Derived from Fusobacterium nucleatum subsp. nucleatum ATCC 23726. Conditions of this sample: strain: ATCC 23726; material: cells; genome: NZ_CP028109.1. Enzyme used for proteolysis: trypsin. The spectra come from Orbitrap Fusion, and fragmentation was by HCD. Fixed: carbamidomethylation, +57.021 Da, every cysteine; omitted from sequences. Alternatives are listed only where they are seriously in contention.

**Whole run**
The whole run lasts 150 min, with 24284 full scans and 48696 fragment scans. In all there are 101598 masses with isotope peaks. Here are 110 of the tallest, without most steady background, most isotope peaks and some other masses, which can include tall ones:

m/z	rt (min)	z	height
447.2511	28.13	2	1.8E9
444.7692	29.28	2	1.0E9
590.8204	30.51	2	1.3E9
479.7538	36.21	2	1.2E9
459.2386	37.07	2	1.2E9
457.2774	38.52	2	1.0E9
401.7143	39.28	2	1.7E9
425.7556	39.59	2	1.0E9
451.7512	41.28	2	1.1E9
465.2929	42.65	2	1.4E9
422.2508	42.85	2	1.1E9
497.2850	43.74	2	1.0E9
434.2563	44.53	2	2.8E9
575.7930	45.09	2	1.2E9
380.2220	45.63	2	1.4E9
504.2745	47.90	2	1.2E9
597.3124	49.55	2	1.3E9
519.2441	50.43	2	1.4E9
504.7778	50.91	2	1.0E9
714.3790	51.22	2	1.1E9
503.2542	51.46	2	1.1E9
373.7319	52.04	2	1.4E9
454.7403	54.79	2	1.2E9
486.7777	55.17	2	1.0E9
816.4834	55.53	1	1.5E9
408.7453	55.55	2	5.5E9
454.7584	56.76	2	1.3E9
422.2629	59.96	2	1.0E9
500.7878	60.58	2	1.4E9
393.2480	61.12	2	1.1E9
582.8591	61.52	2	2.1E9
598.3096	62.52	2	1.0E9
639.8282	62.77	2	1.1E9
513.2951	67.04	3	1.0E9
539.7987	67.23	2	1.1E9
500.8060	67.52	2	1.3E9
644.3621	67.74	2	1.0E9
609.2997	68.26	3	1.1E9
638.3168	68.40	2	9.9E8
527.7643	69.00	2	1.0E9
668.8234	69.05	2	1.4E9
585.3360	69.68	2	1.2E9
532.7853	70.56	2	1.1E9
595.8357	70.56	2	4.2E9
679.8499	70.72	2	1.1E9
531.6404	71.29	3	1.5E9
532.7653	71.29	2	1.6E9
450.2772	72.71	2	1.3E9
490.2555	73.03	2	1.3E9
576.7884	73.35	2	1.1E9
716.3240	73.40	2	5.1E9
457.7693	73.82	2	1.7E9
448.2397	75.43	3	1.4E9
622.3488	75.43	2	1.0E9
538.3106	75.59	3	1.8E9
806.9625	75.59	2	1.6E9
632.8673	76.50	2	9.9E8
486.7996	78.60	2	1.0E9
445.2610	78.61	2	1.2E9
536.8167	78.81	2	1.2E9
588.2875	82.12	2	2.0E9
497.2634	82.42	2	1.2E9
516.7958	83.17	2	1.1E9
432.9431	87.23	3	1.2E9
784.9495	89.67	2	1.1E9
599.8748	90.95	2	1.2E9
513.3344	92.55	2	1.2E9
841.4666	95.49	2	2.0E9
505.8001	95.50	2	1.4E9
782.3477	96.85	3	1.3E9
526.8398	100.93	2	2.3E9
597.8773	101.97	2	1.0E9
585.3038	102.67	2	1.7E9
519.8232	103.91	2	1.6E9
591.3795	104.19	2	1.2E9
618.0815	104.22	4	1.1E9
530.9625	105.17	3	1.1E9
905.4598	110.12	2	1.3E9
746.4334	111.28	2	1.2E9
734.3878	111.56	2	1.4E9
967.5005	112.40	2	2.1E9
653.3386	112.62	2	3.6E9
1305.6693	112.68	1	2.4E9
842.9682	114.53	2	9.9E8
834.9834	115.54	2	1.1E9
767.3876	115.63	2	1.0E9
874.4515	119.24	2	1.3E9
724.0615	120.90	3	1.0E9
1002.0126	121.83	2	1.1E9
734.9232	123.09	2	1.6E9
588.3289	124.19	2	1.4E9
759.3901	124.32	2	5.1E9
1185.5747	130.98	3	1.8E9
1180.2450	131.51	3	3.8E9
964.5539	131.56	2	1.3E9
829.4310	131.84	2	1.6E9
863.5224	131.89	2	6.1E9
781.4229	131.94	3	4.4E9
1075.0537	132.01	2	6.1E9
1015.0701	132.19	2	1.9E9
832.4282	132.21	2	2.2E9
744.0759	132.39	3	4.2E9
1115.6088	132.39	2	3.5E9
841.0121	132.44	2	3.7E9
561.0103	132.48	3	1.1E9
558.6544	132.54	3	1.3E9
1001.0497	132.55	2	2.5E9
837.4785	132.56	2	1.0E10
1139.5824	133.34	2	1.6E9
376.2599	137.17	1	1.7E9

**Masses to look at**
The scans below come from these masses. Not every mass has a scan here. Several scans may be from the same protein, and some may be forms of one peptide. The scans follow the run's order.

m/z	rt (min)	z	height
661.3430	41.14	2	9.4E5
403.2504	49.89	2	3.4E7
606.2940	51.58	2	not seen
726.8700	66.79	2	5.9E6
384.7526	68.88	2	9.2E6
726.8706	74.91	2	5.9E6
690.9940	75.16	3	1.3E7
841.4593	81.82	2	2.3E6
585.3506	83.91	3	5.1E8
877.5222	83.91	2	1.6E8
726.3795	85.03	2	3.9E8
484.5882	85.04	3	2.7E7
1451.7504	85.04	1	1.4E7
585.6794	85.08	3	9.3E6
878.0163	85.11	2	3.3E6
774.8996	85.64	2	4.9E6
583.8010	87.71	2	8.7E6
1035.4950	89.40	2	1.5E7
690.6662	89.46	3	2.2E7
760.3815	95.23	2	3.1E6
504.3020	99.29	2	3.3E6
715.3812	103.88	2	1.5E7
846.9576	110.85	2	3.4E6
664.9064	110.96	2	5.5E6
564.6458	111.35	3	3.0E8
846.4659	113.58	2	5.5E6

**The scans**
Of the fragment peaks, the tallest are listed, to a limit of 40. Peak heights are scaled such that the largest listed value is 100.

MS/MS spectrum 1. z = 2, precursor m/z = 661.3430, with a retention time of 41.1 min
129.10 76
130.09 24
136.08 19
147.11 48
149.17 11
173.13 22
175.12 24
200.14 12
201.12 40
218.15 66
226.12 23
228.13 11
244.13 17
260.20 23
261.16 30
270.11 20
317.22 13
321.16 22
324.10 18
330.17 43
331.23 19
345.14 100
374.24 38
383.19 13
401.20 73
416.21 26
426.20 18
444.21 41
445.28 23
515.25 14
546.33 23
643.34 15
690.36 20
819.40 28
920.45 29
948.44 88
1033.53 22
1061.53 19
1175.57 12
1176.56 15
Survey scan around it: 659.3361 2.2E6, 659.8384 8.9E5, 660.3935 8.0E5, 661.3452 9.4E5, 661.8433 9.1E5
Annotated peaks: y1-H2O (129.10), y1-NH3 (130.09), Imm-Y (136.08), y1 (147.11), y2-NH3 (244.13), y2 (261.16), y3 (374.24), b5 (690.36), b6 (819.40), a7 (920.45), b7 (948.44), a8 (1033.53), b8 (1061.53), b9 (1175.57)
First choice: RLYQEEEINK
Reliability: near certain
Lower-ranked matches: n/a
Protein: Radical SAM domain protein (HMPREF0397_1697, D5RER2)

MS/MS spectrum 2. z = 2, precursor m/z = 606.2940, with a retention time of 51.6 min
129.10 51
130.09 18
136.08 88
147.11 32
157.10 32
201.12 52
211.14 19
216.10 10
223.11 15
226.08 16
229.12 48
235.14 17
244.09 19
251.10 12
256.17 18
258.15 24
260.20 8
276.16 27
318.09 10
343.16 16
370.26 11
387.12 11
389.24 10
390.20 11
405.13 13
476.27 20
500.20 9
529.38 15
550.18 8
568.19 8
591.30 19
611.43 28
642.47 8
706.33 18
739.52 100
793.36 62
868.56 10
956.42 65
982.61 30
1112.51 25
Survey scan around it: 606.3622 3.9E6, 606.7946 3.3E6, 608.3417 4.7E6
Annotated peaks: a2 (129.10), y1-NH3 (130.09), Imm-Y (136.08), y1 (147.11), b2 (157.10), int(SI) (201.12), int(YS-CO) (223.11), int(YS) (251.10), b3 (256.17), y2-H2O (258.15), y2 (276.16), int(SDD) (318.09), y3 (389.24), int(SDDS) (405.13), y4 (476.27), y5 (591.30), y6 (706.33), y7 (793.36), y8 (956.42), y10 (1112.51)
First choice: VGVYSDDSIEK
Reliability: near certain
Lower-ranked matches: n/a
Protein: Polysaccharide deacetylase (HMPREF0397_0556, D5RBH1)
Probable second peptide in the scan: VENEPIIIRK (2+, m/z 605.86): b2 (229.12), b3 (343.16), y4 (529.38), y5 (642.47), y6 (739.52), y7 (868.56), y8 (982.61)

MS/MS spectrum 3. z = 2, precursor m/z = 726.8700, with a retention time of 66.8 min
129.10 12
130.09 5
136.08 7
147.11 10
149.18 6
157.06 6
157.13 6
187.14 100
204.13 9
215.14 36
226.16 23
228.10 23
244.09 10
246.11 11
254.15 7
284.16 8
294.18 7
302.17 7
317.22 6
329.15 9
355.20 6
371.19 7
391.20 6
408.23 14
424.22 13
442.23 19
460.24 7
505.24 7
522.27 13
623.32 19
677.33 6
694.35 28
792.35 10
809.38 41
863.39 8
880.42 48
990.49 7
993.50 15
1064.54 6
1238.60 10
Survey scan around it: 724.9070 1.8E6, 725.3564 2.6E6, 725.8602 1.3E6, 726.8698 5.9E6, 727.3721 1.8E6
Annotated peaks: y1-H2O (129.10), y1-NH3 (130.09), y1 (147.11), a2 (187.14), b2 (215.14), int(SSA-H2O) (228.10), int(SSA) (246.11), b3-H2O (284.16), y2 (294.18), b3 (302.17), b4-H2O (371.19), y3-NH3 (391.20), y3 (408.23), b5-H2O (442.23), b5 (460.24), y4-NH3 (505.24), y4 (522.27), y5 (623.32), y6-NH3 (677.33), y6 (694.35), y7-NH3 (792.35), y7 (809.38), y8-NH3 (863.39), y8 (880.42), y9 (993.50), y10 (1064.54), y12 (1238.60)
First choice: TLSSAIAN(deam)ATNNFK
Reliability: near certain
Lower-ranked matches: n/a
Protein: Large ribosomal subunit protein uL22 (rplV, Q8RIG0)

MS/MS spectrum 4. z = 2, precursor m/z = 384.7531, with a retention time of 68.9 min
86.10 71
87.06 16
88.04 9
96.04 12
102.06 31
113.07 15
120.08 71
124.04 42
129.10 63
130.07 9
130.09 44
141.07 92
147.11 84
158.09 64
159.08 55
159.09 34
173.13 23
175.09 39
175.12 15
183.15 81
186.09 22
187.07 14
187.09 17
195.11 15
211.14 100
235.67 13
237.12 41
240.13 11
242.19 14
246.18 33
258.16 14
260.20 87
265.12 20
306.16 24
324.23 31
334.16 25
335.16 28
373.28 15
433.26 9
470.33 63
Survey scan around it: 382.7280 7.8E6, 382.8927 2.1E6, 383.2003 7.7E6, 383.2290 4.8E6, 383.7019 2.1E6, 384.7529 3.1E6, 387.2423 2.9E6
Annotated peaks: Imm-L/I (86.10), a1 (87.06), y1-H2O (129.10), y1-NH3 (130.09), y1 (147.11), a2 (158.09), b2 (186.09), y4 2+ (235.67), y2-H2O (242.19), y2 (260.20), int(LPI) (324.23), y3 (373.28), y4 (470.33)
First choice: NALPILK
Reliability: very likely
Lower-ranked matches: n/a
Protein: Polysaccharide deacetylase (HMPREF0397_0556, D5RBH1)

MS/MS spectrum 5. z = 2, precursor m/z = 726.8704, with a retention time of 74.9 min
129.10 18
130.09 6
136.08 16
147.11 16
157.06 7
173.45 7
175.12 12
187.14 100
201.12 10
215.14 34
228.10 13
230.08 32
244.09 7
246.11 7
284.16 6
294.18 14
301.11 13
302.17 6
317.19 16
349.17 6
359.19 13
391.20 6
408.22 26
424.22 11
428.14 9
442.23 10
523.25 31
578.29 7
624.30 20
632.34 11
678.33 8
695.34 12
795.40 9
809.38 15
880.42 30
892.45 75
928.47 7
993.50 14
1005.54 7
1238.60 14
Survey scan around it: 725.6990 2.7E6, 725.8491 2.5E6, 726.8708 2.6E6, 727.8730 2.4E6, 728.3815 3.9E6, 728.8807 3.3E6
The same precursor as scan 3, but 8 min later. A modification may sit on another residue here, which would move the fragments between the two sites. The peaks in common include that scan's b3, y1, y2, y3, y7, y8, y9 and y12.
Annotated peaks: y1-H2O (129.10), y1-NH3 (130.09), y1 (147.11), a2 (187.14), int(LS) (201.12), b2 (215.14), int(SSA-H2O) (228.10), int(N(deam)N) (230.08), int(SSA) (246.11), b3-H2O (284.16), y2 (294.18), b3 (302.17), int(LSSA) (359.19), y3-NH3 (391.20), y3 (408.22), b5-H2O (442.23), y4 (523.25), y5 (624.30), y6 (695.34), y7 (809.38), y8 (880.42), y9 (993.50), y12 (1238.60)
First choice: TLSSAIANATN(deam)NFK
Reliability: very likely
Lower-ranked matches: n/a
Protein: Large ribosomal subunit protein uL22 (rplV, Q8RIG0)

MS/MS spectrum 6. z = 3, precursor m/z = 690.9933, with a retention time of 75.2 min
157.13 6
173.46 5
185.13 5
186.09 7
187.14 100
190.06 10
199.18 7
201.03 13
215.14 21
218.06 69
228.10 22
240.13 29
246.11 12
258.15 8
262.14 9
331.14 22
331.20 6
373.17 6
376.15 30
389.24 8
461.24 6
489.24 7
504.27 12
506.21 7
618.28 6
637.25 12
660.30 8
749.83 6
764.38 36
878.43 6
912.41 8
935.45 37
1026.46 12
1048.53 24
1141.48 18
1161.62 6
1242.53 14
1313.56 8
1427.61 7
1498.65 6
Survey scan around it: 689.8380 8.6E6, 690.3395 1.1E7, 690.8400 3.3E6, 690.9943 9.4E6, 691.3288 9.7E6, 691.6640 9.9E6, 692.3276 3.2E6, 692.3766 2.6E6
Against scan 5, the neutral mass is about 618.23 Da heavier. The peaks in common include scan 5's b2. Moved by the same mass: that scan's y2 to 912.41 (y7 here), y3 to 1026.46 (y8 here), y4 to 1141.48 (y9 here), y5 to 1242.53 (y10 here), y6 to 1313.56 (y11 here).
Annotated peaks: a2 (187.14), b2 (215.14), int(SSA-H2O) (228.10), int(SSA) (246.11), y2 (262.14), y3-H2O (373.17), y4 (506.21), y5 (637.25), y13 2+ (749.83), y7 (912.41), y8 (1026.46), y9 (1141.48), y10 (1242.53), y11 (1313.56), y12 (1427.61), y13 (1498.65)
First choice: TLSSAIANATN(deam)NFKMDEDK
Reliability: very likely
Lower-ranked matches: n/a
Protein: Large ribosomal subunit protein uL22 (rplV, Q8RIG0)

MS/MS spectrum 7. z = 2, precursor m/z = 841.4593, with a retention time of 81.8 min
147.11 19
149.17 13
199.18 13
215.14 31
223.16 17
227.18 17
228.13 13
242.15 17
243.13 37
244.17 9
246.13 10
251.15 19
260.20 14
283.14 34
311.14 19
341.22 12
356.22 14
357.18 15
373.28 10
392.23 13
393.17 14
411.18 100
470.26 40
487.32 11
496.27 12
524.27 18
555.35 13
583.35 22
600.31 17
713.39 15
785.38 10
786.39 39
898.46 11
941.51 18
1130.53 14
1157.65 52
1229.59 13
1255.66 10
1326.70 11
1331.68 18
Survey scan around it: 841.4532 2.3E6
Annotated peaks: y1 (147.11), a2 (215.14), int(IGG) (228.13), b2 (243.13), b3 (356.22), int(EIGG) (357.18), y6 (600.31), y7 (713.39), y9 (941.51), y12 (1255.66), y13 (1326.70)
First choice: ELIASNLVEIGGHTTK
Reliability: very likely
Lower-ranked matches: n/a
Protein: Polysaccharide deacetylase (HMPREF0397_0556, D5RBH1)
Probable second peptide in the scan: CLHLPLQSGSSQILK (2+, m/z 840.96): y2 (260.20), y3 (373.28), b3 (411.18), b4 (524.27), y11 (1157.65)

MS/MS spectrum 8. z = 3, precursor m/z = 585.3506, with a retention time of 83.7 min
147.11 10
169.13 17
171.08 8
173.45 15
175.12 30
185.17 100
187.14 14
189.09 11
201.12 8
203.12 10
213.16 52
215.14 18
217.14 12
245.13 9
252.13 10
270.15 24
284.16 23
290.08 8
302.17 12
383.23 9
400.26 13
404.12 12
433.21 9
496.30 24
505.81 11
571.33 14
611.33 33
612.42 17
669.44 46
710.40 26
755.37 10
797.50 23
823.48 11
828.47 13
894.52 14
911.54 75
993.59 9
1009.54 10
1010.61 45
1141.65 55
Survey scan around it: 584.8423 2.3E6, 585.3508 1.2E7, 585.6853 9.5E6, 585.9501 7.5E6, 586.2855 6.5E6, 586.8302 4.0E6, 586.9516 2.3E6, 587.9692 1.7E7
Annotated peaks: int(ST-H2O) (171.08), y1 (175.12), a2 (185.17), int(TI-CO) (187.14), int(ST) (189.09), b2 (213.16), int(TI) (215.14), int(IM-CO) (217.14), int(IM) (245.13), int(STI-H2O) (284.16), int(STI) (302.17), int(STIM) (433.21), y9 2+ (505.81), y10 2+ (571.33), y5 (612.42), y6 (669.44), y7 (797.50), y8-NH3 (894.52), y8 (911.54), y9-NH3 (993.59), y9 (1010.61), y10 (1141.65)
First choice: LVVSTIMVNQGPVLKR
Reliability: near certain
Lower-ranked matches: n/a
Protein: Large ribosomal subunit protein uL22 (rplV, Q8RIG0)
Probable second peptide in the scan: CENITEGEIVDAIHR (3+, m/z 585.95): b2 (290.08), b3 (404.12), y4 (496.30), y5 (611.33), y6 (710.40), y7 (823.48), y9 (1009.54)

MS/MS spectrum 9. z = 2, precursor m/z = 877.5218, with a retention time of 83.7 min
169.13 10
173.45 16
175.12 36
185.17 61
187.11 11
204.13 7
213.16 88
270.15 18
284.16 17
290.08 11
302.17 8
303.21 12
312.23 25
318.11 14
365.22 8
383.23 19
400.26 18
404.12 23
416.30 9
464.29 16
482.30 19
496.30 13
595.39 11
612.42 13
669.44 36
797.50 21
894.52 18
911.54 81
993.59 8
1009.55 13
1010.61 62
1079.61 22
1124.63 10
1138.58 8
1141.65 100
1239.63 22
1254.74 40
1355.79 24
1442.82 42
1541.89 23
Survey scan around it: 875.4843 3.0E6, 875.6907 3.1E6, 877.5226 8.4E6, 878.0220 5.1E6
The same neutral mass as scan 8, in a different charge state and at about the same time. The peaks in common include scan 8's b2, y1, y5, y6, y7, y8, y9 and y10.
Annotated peaks: y1 (175.12), a2 (185.17), int(VS) (187.11), b2 (213.16), int(STI-H2O) (284.16), int(STI) (302.17), y2 (303.21), b3 (312.23), y3 (416.30), b5-H2O (482.30), b6-H2O (595.39), y5 (612.42), y6 (669.44), y7 (797.50), y8-NH3 (894.52), y8 (911.54), y9-NH3 (993.59), y9 (1010.61), y10 (1141.65), y11 (1254.74), y12 (1355.79), y13 (1442.82), y14 (1541.89)
First choice: LVVSTIMVNQGPVLKR
Reliability: near certain
Lower-ranked matches: n/a
Protein: Large ribosomal subunit protein uL22 (rplV, Q8RIG0)

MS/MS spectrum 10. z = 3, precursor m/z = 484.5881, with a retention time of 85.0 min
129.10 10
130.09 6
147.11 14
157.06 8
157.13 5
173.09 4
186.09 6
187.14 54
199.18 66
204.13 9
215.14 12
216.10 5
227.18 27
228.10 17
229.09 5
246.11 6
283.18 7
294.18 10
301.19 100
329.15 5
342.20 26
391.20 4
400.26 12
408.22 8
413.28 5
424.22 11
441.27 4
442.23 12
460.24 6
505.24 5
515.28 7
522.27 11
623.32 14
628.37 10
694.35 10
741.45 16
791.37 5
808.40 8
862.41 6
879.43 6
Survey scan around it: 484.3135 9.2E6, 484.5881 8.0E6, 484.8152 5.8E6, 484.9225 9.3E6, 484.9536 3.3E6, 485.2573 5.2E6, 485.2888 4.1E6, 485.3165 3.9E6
Against scan 3, this peptide measures about 0.98 Da lighter. The peaks in common include scan 3's b2, b5, y1, y2, y3, y4, y5 and y6. Moved by the same mass: scan 3's y7 to 808.40, y8 to 879.43.
Annotated peaks: y1-H2O (129.10), y1-NH3 (130.09), y1 (147.11), a2 (187.14), b2 (215.14), int(SSA-H2O) (228.10), int(SSA) (246.11), y2 (294.18), y3-NH3 (391.20), y3 (408.22), b5-H2O (442.23), b5 (460.24), y4-NH3 (505.24), y4 (522.27), y5 (623.32), y6 (694.35), y7-NH3 (791.37), y7 (808.40), y8-NH3 (862.41), y8 (879.43)
First choice: TLSSAIANATNNFK
Reliability: near certain
Lower-ranked matches: n/a
Protein: Large ribosomal subunit protein uL22 (rplV, Q8RIG0)

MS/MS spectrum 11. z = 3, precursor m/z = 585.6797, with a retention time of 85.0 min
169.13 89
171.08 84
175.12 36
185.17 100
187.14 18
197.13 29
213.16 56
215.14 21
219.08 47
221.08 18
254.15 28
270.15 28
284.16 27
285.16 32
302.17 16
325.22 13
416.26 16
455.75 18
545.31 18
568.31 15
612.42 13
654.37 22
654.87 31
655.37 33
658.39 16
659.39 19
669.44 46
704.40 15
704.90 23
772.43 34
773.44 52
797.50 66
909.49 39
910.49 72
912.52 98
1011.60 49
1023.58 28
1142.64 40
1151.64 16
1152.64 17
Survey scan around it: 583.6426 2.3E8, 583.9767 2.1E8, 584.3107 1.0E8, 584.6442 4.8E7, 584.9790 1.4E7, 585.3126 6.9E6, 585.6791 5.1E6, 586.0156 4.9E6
Against scan 8, this peptide measures about 0.99 Da heavier. Shared peaks include that scan's b2, y1, y5, y6 and y7. Shifted by that mass: that scan's y8 to 912.52, y9 to 1011.60, y10 to 1142.64.
Annotated peaks: y1 (175.12), a2 (185.17), b2 (213.16), int(GPV) (254.15), int(STI-H2O) (284.16), int(STI) (302.17), y5 (612.42), y6 (669.44), y7 (797.50), y8 (912.52), y9 (1011.60), y10 (1142.64)
First choice: LVVSTIMVN(deam)QGPVLKR
Reliability: near certain
Lower-ranked matches: n/a
Protein: Large ribosomal subunit protein uL22 (rplV, Q8RIG0)

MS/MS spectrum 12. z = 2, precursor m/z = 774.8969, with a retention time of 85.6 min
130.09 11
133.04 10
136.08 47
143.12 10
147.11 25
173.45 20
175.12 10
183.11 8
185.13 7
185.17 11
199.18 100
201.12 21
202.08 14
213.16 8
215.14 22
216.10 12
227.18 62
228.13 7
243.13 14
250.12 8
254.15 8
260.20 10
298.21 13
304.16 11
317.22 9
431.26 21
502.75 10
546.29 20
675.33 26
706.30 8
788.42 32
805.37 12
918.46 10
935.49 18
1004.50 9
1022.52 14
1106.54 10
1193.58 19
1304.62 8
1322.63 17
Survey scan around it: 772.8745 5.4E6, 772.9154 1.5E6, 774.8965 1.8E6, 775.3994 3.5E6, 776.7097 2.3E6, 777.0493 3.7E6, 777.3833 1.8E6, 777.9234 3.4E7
Annotated peaks: y1-NH3 (130.09), y1 (147.11), a2 (199.18), int(NS) (202.08), int(LE-CO) (215.14), b2 (227.18), int(LE) (243.13), y2 (260.20), y3 (317.22), y4 (431.26), y5 (546.29), y6 (675.33), y7 (788.42), y8-NH3 (918.46), y8 (935.49), y9 (1022.52), y11 (1193.58), y12-H2O (1304.62), y12 (1322.63)
First choice: ILEGNSFLEDNGIK
Reliability: near certain
Lower-ranked matches: n/a
Protein: Heptosyltransferase (HMPREF0397_0426, D5RB41)

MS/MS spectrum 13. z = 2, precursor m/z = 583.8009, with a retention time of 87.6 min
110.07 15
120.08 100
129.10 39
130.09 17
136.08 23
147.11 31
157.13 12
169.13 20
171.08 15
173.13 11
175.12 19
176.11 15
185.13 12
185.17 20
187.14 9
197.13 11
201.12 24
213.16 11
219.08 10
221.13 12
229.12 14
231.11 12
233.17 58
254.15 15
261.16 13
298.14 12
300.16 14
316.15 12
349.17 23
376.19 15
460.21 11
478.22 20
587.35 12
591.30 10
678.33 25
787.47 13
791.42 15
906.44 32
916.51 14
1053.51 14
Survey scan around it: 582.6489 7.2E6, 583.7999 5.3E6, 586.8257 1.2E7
Annotated peaks: Imm-F (120.08), y1-H2O (129.10), y1-NH3 (130.09), y1 (147.11), int(LS-CO) (173.13), int(LS) (201.12), int(DL) (229.12), a2 (233.17), b2 (261.16), int(DLS-H2O) (298.14), int(DLS) (316.15), y3 (349.17), b3 (376.19), y4-H2O (460.21), y4 (478.22), y5 (591.30), y6 (678.33), y7 (791.42), y8 (906.44), y9 (1053.51)
First choice: LFDLSIESDK
Reliability: near certain
Lower-ranked matches: n/a
Protein: Heptosyltransferase (HMPREF0397_0426, D5RB41)

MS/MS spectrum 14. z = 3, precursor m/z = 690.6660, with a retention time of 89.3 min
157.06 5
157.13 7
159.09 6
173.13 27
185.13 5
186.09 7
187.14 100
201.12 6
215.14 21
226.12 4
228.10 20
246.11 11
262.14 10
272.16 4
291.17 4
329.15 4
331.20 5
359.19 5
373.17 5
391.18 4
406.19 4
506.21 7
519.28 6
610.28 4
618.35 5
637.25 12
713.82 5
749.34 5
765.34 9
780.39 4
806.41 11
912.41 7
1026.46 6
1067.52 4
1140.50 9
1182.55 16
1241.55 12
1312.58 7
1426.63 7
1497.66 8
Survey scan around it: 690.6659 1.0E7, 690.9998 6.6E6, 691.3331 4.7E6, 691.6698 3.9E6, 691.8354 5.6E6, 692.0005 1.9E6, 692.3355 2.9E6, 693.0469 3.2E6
Against scan 6, this peptide measures about 0.98 Da lighter. Recurring here: that scan's b2, y2, y4, y5, y7 and y8. Moved by the same mass: scan 6's y9 to 1140.50, y10 to 1241.55, y11 to 1312.58, y12 to 1426.63, y13 to 1497.66.
Annotated peaks: int(AI-CO) (157.13), int(LS-CO) (173.13), int(AI) (185.13), int(AN) (186.09), a2 (187.14), int(LS) (201.12), b2 (215.14), int(SSA-H2O) (228.10), int(SSA) (246.11), y2 (262.14), int(SAI) (272.16), int(LSSA) (359.19), y3-H2O (373.17), y3 (391.18), y4 (506.21), y5 (637.25), y12 2+ (713.82), y13 2+ (749.34), y6 (765.34), y7 (912.41), y8 (1026.46), y9 (1140.50), y10 (1241.55), y11 (1312.58), y12 (1426.63), y13 (1497.66)
First choice: TLSSAIANATNNFKMDEDK
Reliability: near certain
Lower-ranked matches: n/a
Protein: Large ribosomal subunit protein uL22 (rplV, Q8RIG0)

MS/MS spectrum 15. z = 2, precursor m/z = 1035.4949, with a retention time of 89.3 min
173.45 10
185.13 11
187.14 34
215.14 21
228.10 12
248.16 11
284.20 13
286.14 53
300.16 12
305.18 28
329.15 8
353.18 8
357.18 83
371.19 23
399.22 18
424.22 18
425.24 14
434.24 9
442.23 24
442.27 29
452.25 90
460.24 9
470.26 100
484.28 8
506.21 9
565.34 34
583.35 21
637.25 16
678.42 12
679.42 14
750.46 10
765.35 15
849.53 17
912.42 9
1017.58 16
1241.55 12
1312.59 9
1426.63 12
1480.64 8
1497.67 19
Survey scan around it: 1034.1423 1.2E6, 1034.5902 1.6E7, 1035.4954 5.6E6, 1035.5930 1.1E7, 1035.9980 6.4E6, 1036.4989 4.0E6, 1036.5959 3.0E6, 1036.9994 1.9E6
Same neutral mass as scan 14, at another charge and at about the same time. Shared peaks include that scan's y4, y5, y6, y7, y10, y11, y12 and y13.
Annotated peaks: a2 (187.14), b2 (215.14), b4-H2O (371.19), b5-H2O (442.23), b5 (460.24), y4 (506.21), y5 (637.25), y6 (765.35), y7 (912.42), y10 (1241.55), y11 (1312.59), y12 (1426.63), y13-NH3 (1480.64), y13 (1497.67)
First choice: TLSSAIANATNNFKMDEDK
Reliability: near certain
Lower-ranked matches: n/a
Protein: Large ribosomal subunit protein uL22 (rplV, Q8RIG0)

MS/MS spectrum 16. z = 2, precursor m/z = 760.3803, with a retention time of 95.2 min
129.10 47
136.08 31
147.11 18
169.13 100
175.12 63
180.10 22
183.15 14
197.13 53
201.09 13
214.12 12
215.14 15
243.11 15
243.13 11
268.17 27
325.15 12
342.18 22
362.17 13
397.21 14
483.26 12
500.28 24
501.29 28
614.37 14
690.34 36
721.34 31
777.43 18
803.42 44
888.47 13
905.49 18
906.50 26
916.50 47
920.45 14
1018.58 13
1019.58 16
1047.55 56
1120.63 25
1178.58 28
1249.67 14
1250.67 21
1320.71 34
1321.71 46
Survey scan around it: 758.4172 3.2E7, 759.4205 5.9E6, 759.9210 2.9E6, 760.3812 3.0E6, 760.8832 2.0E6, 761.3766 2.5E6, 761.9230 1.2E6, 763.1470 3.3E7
Annotated peaks: y1 (175.12), b2 (214.12), b3-NH3 (325.15), b3 (342.18), y6 (690.34), y7 (803.42), y8 (916.50), y9 (1047.55), y10 (1178.58)
First choice: VNQMMLINLCGAR
Reliability: near certain
Lower-ranked matches: n/a
Protein: Heptosyltransferase (HMPREF0397_0426, D5RB41)

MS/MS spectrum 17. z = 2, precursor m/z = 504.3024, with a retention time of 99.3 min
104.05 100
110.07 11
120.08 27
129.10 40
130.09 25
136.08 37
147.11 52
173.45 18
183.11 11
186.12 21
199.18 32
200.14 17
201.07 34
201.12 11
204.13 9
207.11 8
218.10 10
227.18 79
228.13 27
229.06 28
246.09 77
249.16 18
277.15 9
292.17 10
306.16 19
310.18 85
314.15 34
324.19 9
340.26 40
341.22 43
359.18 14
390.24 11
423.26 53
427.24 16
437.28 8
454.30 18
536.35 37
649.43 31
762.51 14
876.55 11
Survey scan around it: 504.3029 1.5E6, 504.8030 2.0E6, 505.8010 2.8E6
Annotated peaks: Imm-M (104.05), y1-H2O (129.10), y1-NH3 (130.09), Imm-Y (136.08), y1 (147.11), int(IL-CO) (199.18), int(NI-CO) (200.14), a2 (218.10), int(IL) (227.18), int(NI) (228.13), b2-NH3 (229.06), b2 (246.09), int(LY-CO) (249.16), int(LY) (277.15), y2-H2O (292.17), y2 (310.18), int(ILI) (340.26), int(NIL) (341.22), b3 (359.18), int(ILY) (390.24), y3 (423.26), int(NILI) (454.30), y4 (536.35), y5 (649.43), y6 (762.51), y7 (876.55)
First choice: MNILILYK
Reliability: near certain
Lower-ranked matches: n/a
Protein: Polysaccharide deacetylase (HMPREF0397_0556, D5RBH1)

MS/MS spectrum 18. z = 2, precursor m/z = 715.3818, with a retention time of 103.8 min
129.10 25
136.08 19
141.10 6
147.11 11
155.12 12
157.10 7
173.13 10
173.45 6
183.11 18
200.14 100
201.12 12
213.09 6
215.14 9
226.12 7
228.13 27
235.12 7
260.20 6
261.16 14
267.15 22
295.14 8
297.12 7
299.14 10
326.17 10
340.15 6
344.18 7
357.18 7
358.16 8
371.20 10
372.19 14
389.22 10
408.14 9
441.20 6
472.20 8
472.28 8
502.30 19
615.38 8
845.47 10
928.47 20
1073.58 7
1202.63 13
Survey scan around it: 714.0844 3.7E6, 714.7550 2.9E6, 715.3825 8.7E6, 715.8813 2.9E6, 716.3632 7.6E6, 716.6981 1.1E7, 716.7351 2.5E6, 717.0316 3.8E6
Annotated peaks: y1-H2O (129.10), y1 (147.11), a2 (200.14), int(TL) (215.14), b2 (228.13), y2 (261.16), int(IET-H2O) (326.17), b3-NH3 (340.15), int(IET) (344.18), b3 (357.18), int(IED) (358.16), y3-H2O (371.20), y3-NH3 (372.19), y3 (389.22), b4 (472.20), y4 (502.30), y5 (615.38), y7 (845.47), y9 (1073.58), y10 (1202.63)
First choice: NIEDIETLLQNK
Reliability: near certain
Lower-ranked matches: n/a
Protein: Polysaccharide deacetylase (HMPREF0397_0556, D5RBH1)

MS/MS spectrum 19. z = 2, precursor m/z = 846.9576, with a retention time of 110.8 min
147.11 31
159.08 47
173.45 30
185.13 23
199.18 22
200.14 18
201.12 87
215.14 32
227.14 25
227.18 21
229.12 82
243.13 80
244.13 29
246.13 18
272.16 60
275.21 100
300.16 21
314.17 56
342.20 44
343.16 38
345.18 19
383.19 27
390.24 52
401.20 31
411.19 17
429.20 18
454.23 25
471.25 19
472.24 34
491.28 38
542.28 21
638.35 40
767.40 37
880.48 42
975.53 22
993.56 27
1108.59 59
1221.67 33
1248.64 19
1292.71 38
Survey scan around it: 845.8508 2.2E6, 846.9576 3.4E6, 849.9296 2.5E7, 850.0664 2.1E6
Annotated peaks: y1 (147.11), b2 (159.08), int(AL) (185.13), int(IL-CO) (199.18), int(LD-CO) (201.12), int(LE-CO) (215.14), int(IL) (227.18), int(LD) (229.12), int(LE) (243.13), int(N(deam)K) (244.13), b3 (272.16), y2 (275.21), int(ALD) (300.16), int(ALE) (314.17), int(LDI) (342.20), int(TN(deam)K) (345.18), b4-H2O (383.19), y3 (390.24), b4 (401.20), int(EALD) (429.20), b5-H2O (454.23), int(DILE) (471.25), b5 (472.24), y4 (491.28), y5 (638.35), y6 (767.40), y7 (880.48), y8 (993.56), y9 (1108.59), y10 (1221.67), y11 (1292.71)
First choice: SALEALDILEFTN(deam)KK
Reliability: very likely
Lower-ranked matches: n/a
Protein: Large ribosomal subunit protein uL22 (rplV, Q8RIG0)

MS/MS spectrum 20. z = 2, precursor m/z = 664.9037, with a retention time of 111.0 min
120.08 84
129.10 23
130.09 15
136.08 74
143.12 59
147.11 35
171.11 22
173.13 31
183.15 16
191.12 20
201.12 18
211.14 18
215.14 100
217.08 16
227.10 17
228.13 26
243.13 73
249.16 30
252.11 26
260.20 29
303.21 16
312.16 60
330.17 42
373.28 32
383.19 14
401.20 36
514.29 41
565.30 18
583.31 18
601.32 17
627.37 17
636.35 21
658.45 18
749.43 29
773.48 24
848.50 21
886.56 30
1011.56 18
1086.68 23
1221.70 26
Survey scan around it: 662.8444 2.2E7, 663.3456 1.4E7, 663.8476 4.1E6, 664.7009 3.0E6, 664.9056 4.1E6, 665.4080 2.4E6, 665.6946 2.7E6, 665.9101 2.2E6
Annotated peaks: y1-H2O (129.10), y1-NH3 (130.09), y1 (147.11), a2 (215.14), b2 (243.13), y2 (260.20), b3-H2O (312.16), b3 (330.17), y3 (373.28), int(LDTA) (401.20), y6 (658.45), y7 (773.48), y8 (886.56), y10 (1086.68)
First choice: IESILDTAILIK
Reliability: near certain
Lower-ranked matches: n/a
Protein: Heptosyltransferase (HMPREF0397_0426, D5RB41)
Probable second peptide in the scan: GLGISSEEPLYVLAFDRK (3+, m/z 665.36): b2 (171.11), b3 (228.13), y2 (303.21), y5 (636.35), y6 (749.43), y7 (848.50), y8 (1011.56), y10 (1221.70)

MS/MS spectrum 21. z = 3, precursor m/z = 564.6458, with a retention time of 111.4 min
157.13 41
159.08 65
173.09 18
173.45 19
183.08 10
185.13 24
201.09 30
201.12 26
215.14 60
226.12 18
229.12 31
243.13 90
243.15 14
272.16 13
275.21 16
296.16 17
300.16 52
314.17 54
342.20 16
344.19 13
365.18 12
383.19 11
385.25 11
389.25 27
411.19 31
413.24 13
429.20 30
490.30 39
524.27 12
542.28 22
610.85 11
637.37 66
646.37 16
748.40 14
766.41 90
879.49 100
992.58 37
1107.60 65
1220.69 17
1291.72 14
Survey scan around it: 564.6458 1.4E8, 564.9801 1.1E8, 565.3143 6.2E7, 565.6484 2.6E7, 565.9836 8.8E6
Relative to scan 19, this peptide measures about 0.99 Da lighter. Shared peaks include that scan's b2, b3 and y2. Shifted by that mass: scan 19's y3 to 389.25, y4 to 490.30, y5 to 637.37, y6 to 766.41, y7 to 879.49.
Annotated peaks: int(AL-CO) (157.13), b2 (159.08), int(EA-CO) (173.09), int(EA-H2O) (183.08), int(AL) (185.13), int(EA) (201.09), int(LD-CO) (201.12), int(LE-CO) (215.14), int(LD) (229.12), int(LE) (243.13), int(NK) (243.15), b3 (272.16), y2 (275.21), int(ALE-H2O) (296.16), int(ALD) (300.16), int(ALE) (314.17), int(LDI) (342.20), int(TNK) (344.19), b4-H2O (383.19), y3 (389.25), int(ALDI) (413.24), int(EALD) (429.20), y4 (490.30), y10 2+ (610.85), y5 (637.37), y11 2+ (646.37), y6-H2O (748.40), y6 (766.41), y7 (879.49), y8 (992.58), y9 (1107.60), y10 (1220.69), y11 (1291.72)
First choice: SALEALDILEFTNKK
Reliability: near certain
Lower-ranked matches: n/a
Protein: Large ribosomal subunit protein uL22 (rplV, Q8RIG0)

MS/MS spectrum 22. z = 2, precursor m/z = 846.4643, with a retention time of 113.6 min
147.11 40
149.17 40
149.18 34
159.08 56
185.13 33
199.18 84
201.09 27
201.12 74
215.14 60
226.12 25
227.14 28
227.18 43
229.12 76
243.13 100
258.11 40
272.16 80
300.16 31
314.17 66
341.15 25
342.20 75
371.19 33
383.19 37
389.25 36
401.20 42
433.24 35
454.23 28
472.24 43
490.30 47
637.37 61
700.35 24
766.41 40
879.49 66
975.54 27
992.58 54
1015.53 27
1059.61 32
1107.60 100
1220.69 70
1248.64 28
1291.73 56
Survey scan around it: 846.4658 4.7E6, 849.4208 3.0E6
The same neutral mass as scan 21, at another charge, but 2 min later. Recurring here: that scan's y4, y5, y6, y7, y8, y9, y10 and y11.
Annotated peaks: y1 (147.11), b2 (159.08), int(AL) (185.13), int(IL-CO) (199.18), int(EA) (201.09), int(LD-CO) (201.12), int(LE-CO) (215.14), int(IL) (227.18), int(LD) (229.12), int(LE) (243.13), b3 (272.16), int(ALD) (300.16), int(ALE) (314.17), int(LDI) (342.20), b4-H2O (383.19), y3 (389.25), b4 (401.20), b5-H2O (454.23), b5 (472.24), y4 (490.30), y5 (637.37), b7 (700.35), y6 (766.41), y7 (879.49), y8 (992.58), y9 (1107.60), y10 (1220.69), y11 (1291.73)
First choice: SALEALDILEFTNKK
Reliability: near certain
Lower-ranked matches: n/a
Protein: Large ribosomal subunit protein uL22 (rplV, Q8RIG0)

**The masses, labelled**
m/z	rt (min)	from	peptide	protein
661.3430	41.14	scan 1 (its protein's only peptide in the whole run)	RLYQEEEINK	Radical SAM domain protein (D5RER2) (rests on one peptide)
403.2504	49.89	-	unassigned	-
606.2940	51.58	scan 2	VGVYSDDSIEK	Polysaccharide deacetylase (D5RBH1)
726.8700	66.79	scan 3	TLSSAIAN(deam)ATNNFK	rplV
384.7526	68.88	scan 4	NALPILK	Polysaccharide deacetylase (D5RBH1)
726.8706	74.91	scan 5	TLSSAIANATN(deam)NFK	rplV
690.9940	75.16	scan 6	TLSSAIANATN(deam)NFKMDEDK	rplV
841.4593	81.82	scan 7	ELIASNLVEIGGHTTK	Polysaccharide deacetylase (D5RBH1)
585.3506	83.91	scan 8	LVVSTIMVNQGPVLKR	rplV
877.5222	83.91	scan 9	LVVSTIMVNQGPVLKR	rplV
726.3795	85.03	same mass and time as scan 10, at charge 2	TLSSAIANATNNFK	rplV
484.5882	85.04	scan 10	TLSSAIANATNNFK	rplV
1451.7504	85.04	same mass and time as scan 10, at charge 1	TLSSAIANATNNFK	rplV
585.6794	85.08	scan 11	LVVSTIMVN(deam)QGPVLKR	rplV
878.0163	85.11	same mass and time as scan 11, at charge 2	LVVSTIMVN(deam)QGPVLKR	rplV
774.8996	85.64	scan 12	ILEGNSFLEDNGIK	Heptosyltransferase (D5RB41)
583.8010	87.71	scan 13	LFDLSIESDK	Heptosyltransferase (D5RB41)
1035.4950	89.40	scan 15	TLSSAIANATNNFKMDEDK	rplV
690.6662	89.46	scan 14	TLSSAIANATNNFKMDEDK	rplV
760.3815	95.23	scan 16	VNQMMLINLCGAR	Heptosyltransferase (D5RB41)
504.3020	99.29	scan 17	MNILILYK	Polysaccharide deacetylase (D5RBH1)
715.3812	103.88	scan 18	NIEDIETLLQNK	Polysaccharide deacetylase (D5RBH1)
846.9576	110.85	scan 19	SALEALDILEFTN(deam)KK	rplV
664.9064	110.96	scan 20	IESILDTAILIK	Heptosyltransferase (D5RB41)
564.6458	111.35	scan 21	SALEALDILEFTNKK	rplV
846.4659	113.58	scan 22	SALEALDILEFTNKK	rplV

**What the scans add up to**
- Scans 2, 4, 7, 17 and 18: 5 peptides of Polysaccharide deacetylase (HMPREF0397_0556, D5RBH1). These scans cover residues 1-8, 78-89, 175-181, 223-238 and 315-325 of its 360 residues.
- Scans 3, 5, 6, 8, 9, 10, 11, 14, 15, 19, 21 and 22: 4 peptides of Large ribosomal subunit protein uL22 (rplV, Q8RIG0). These scans cover residues 28-42 and 50-84 of its 111 residues.
- Scans 12, 13, 16 and 20: 4 peptides of Heptosyltransferase (HMPREF0397_0426, D5RB41). These scans cover residues 36-49, 137-149, 161-170 and 283-294 of its 379 residues.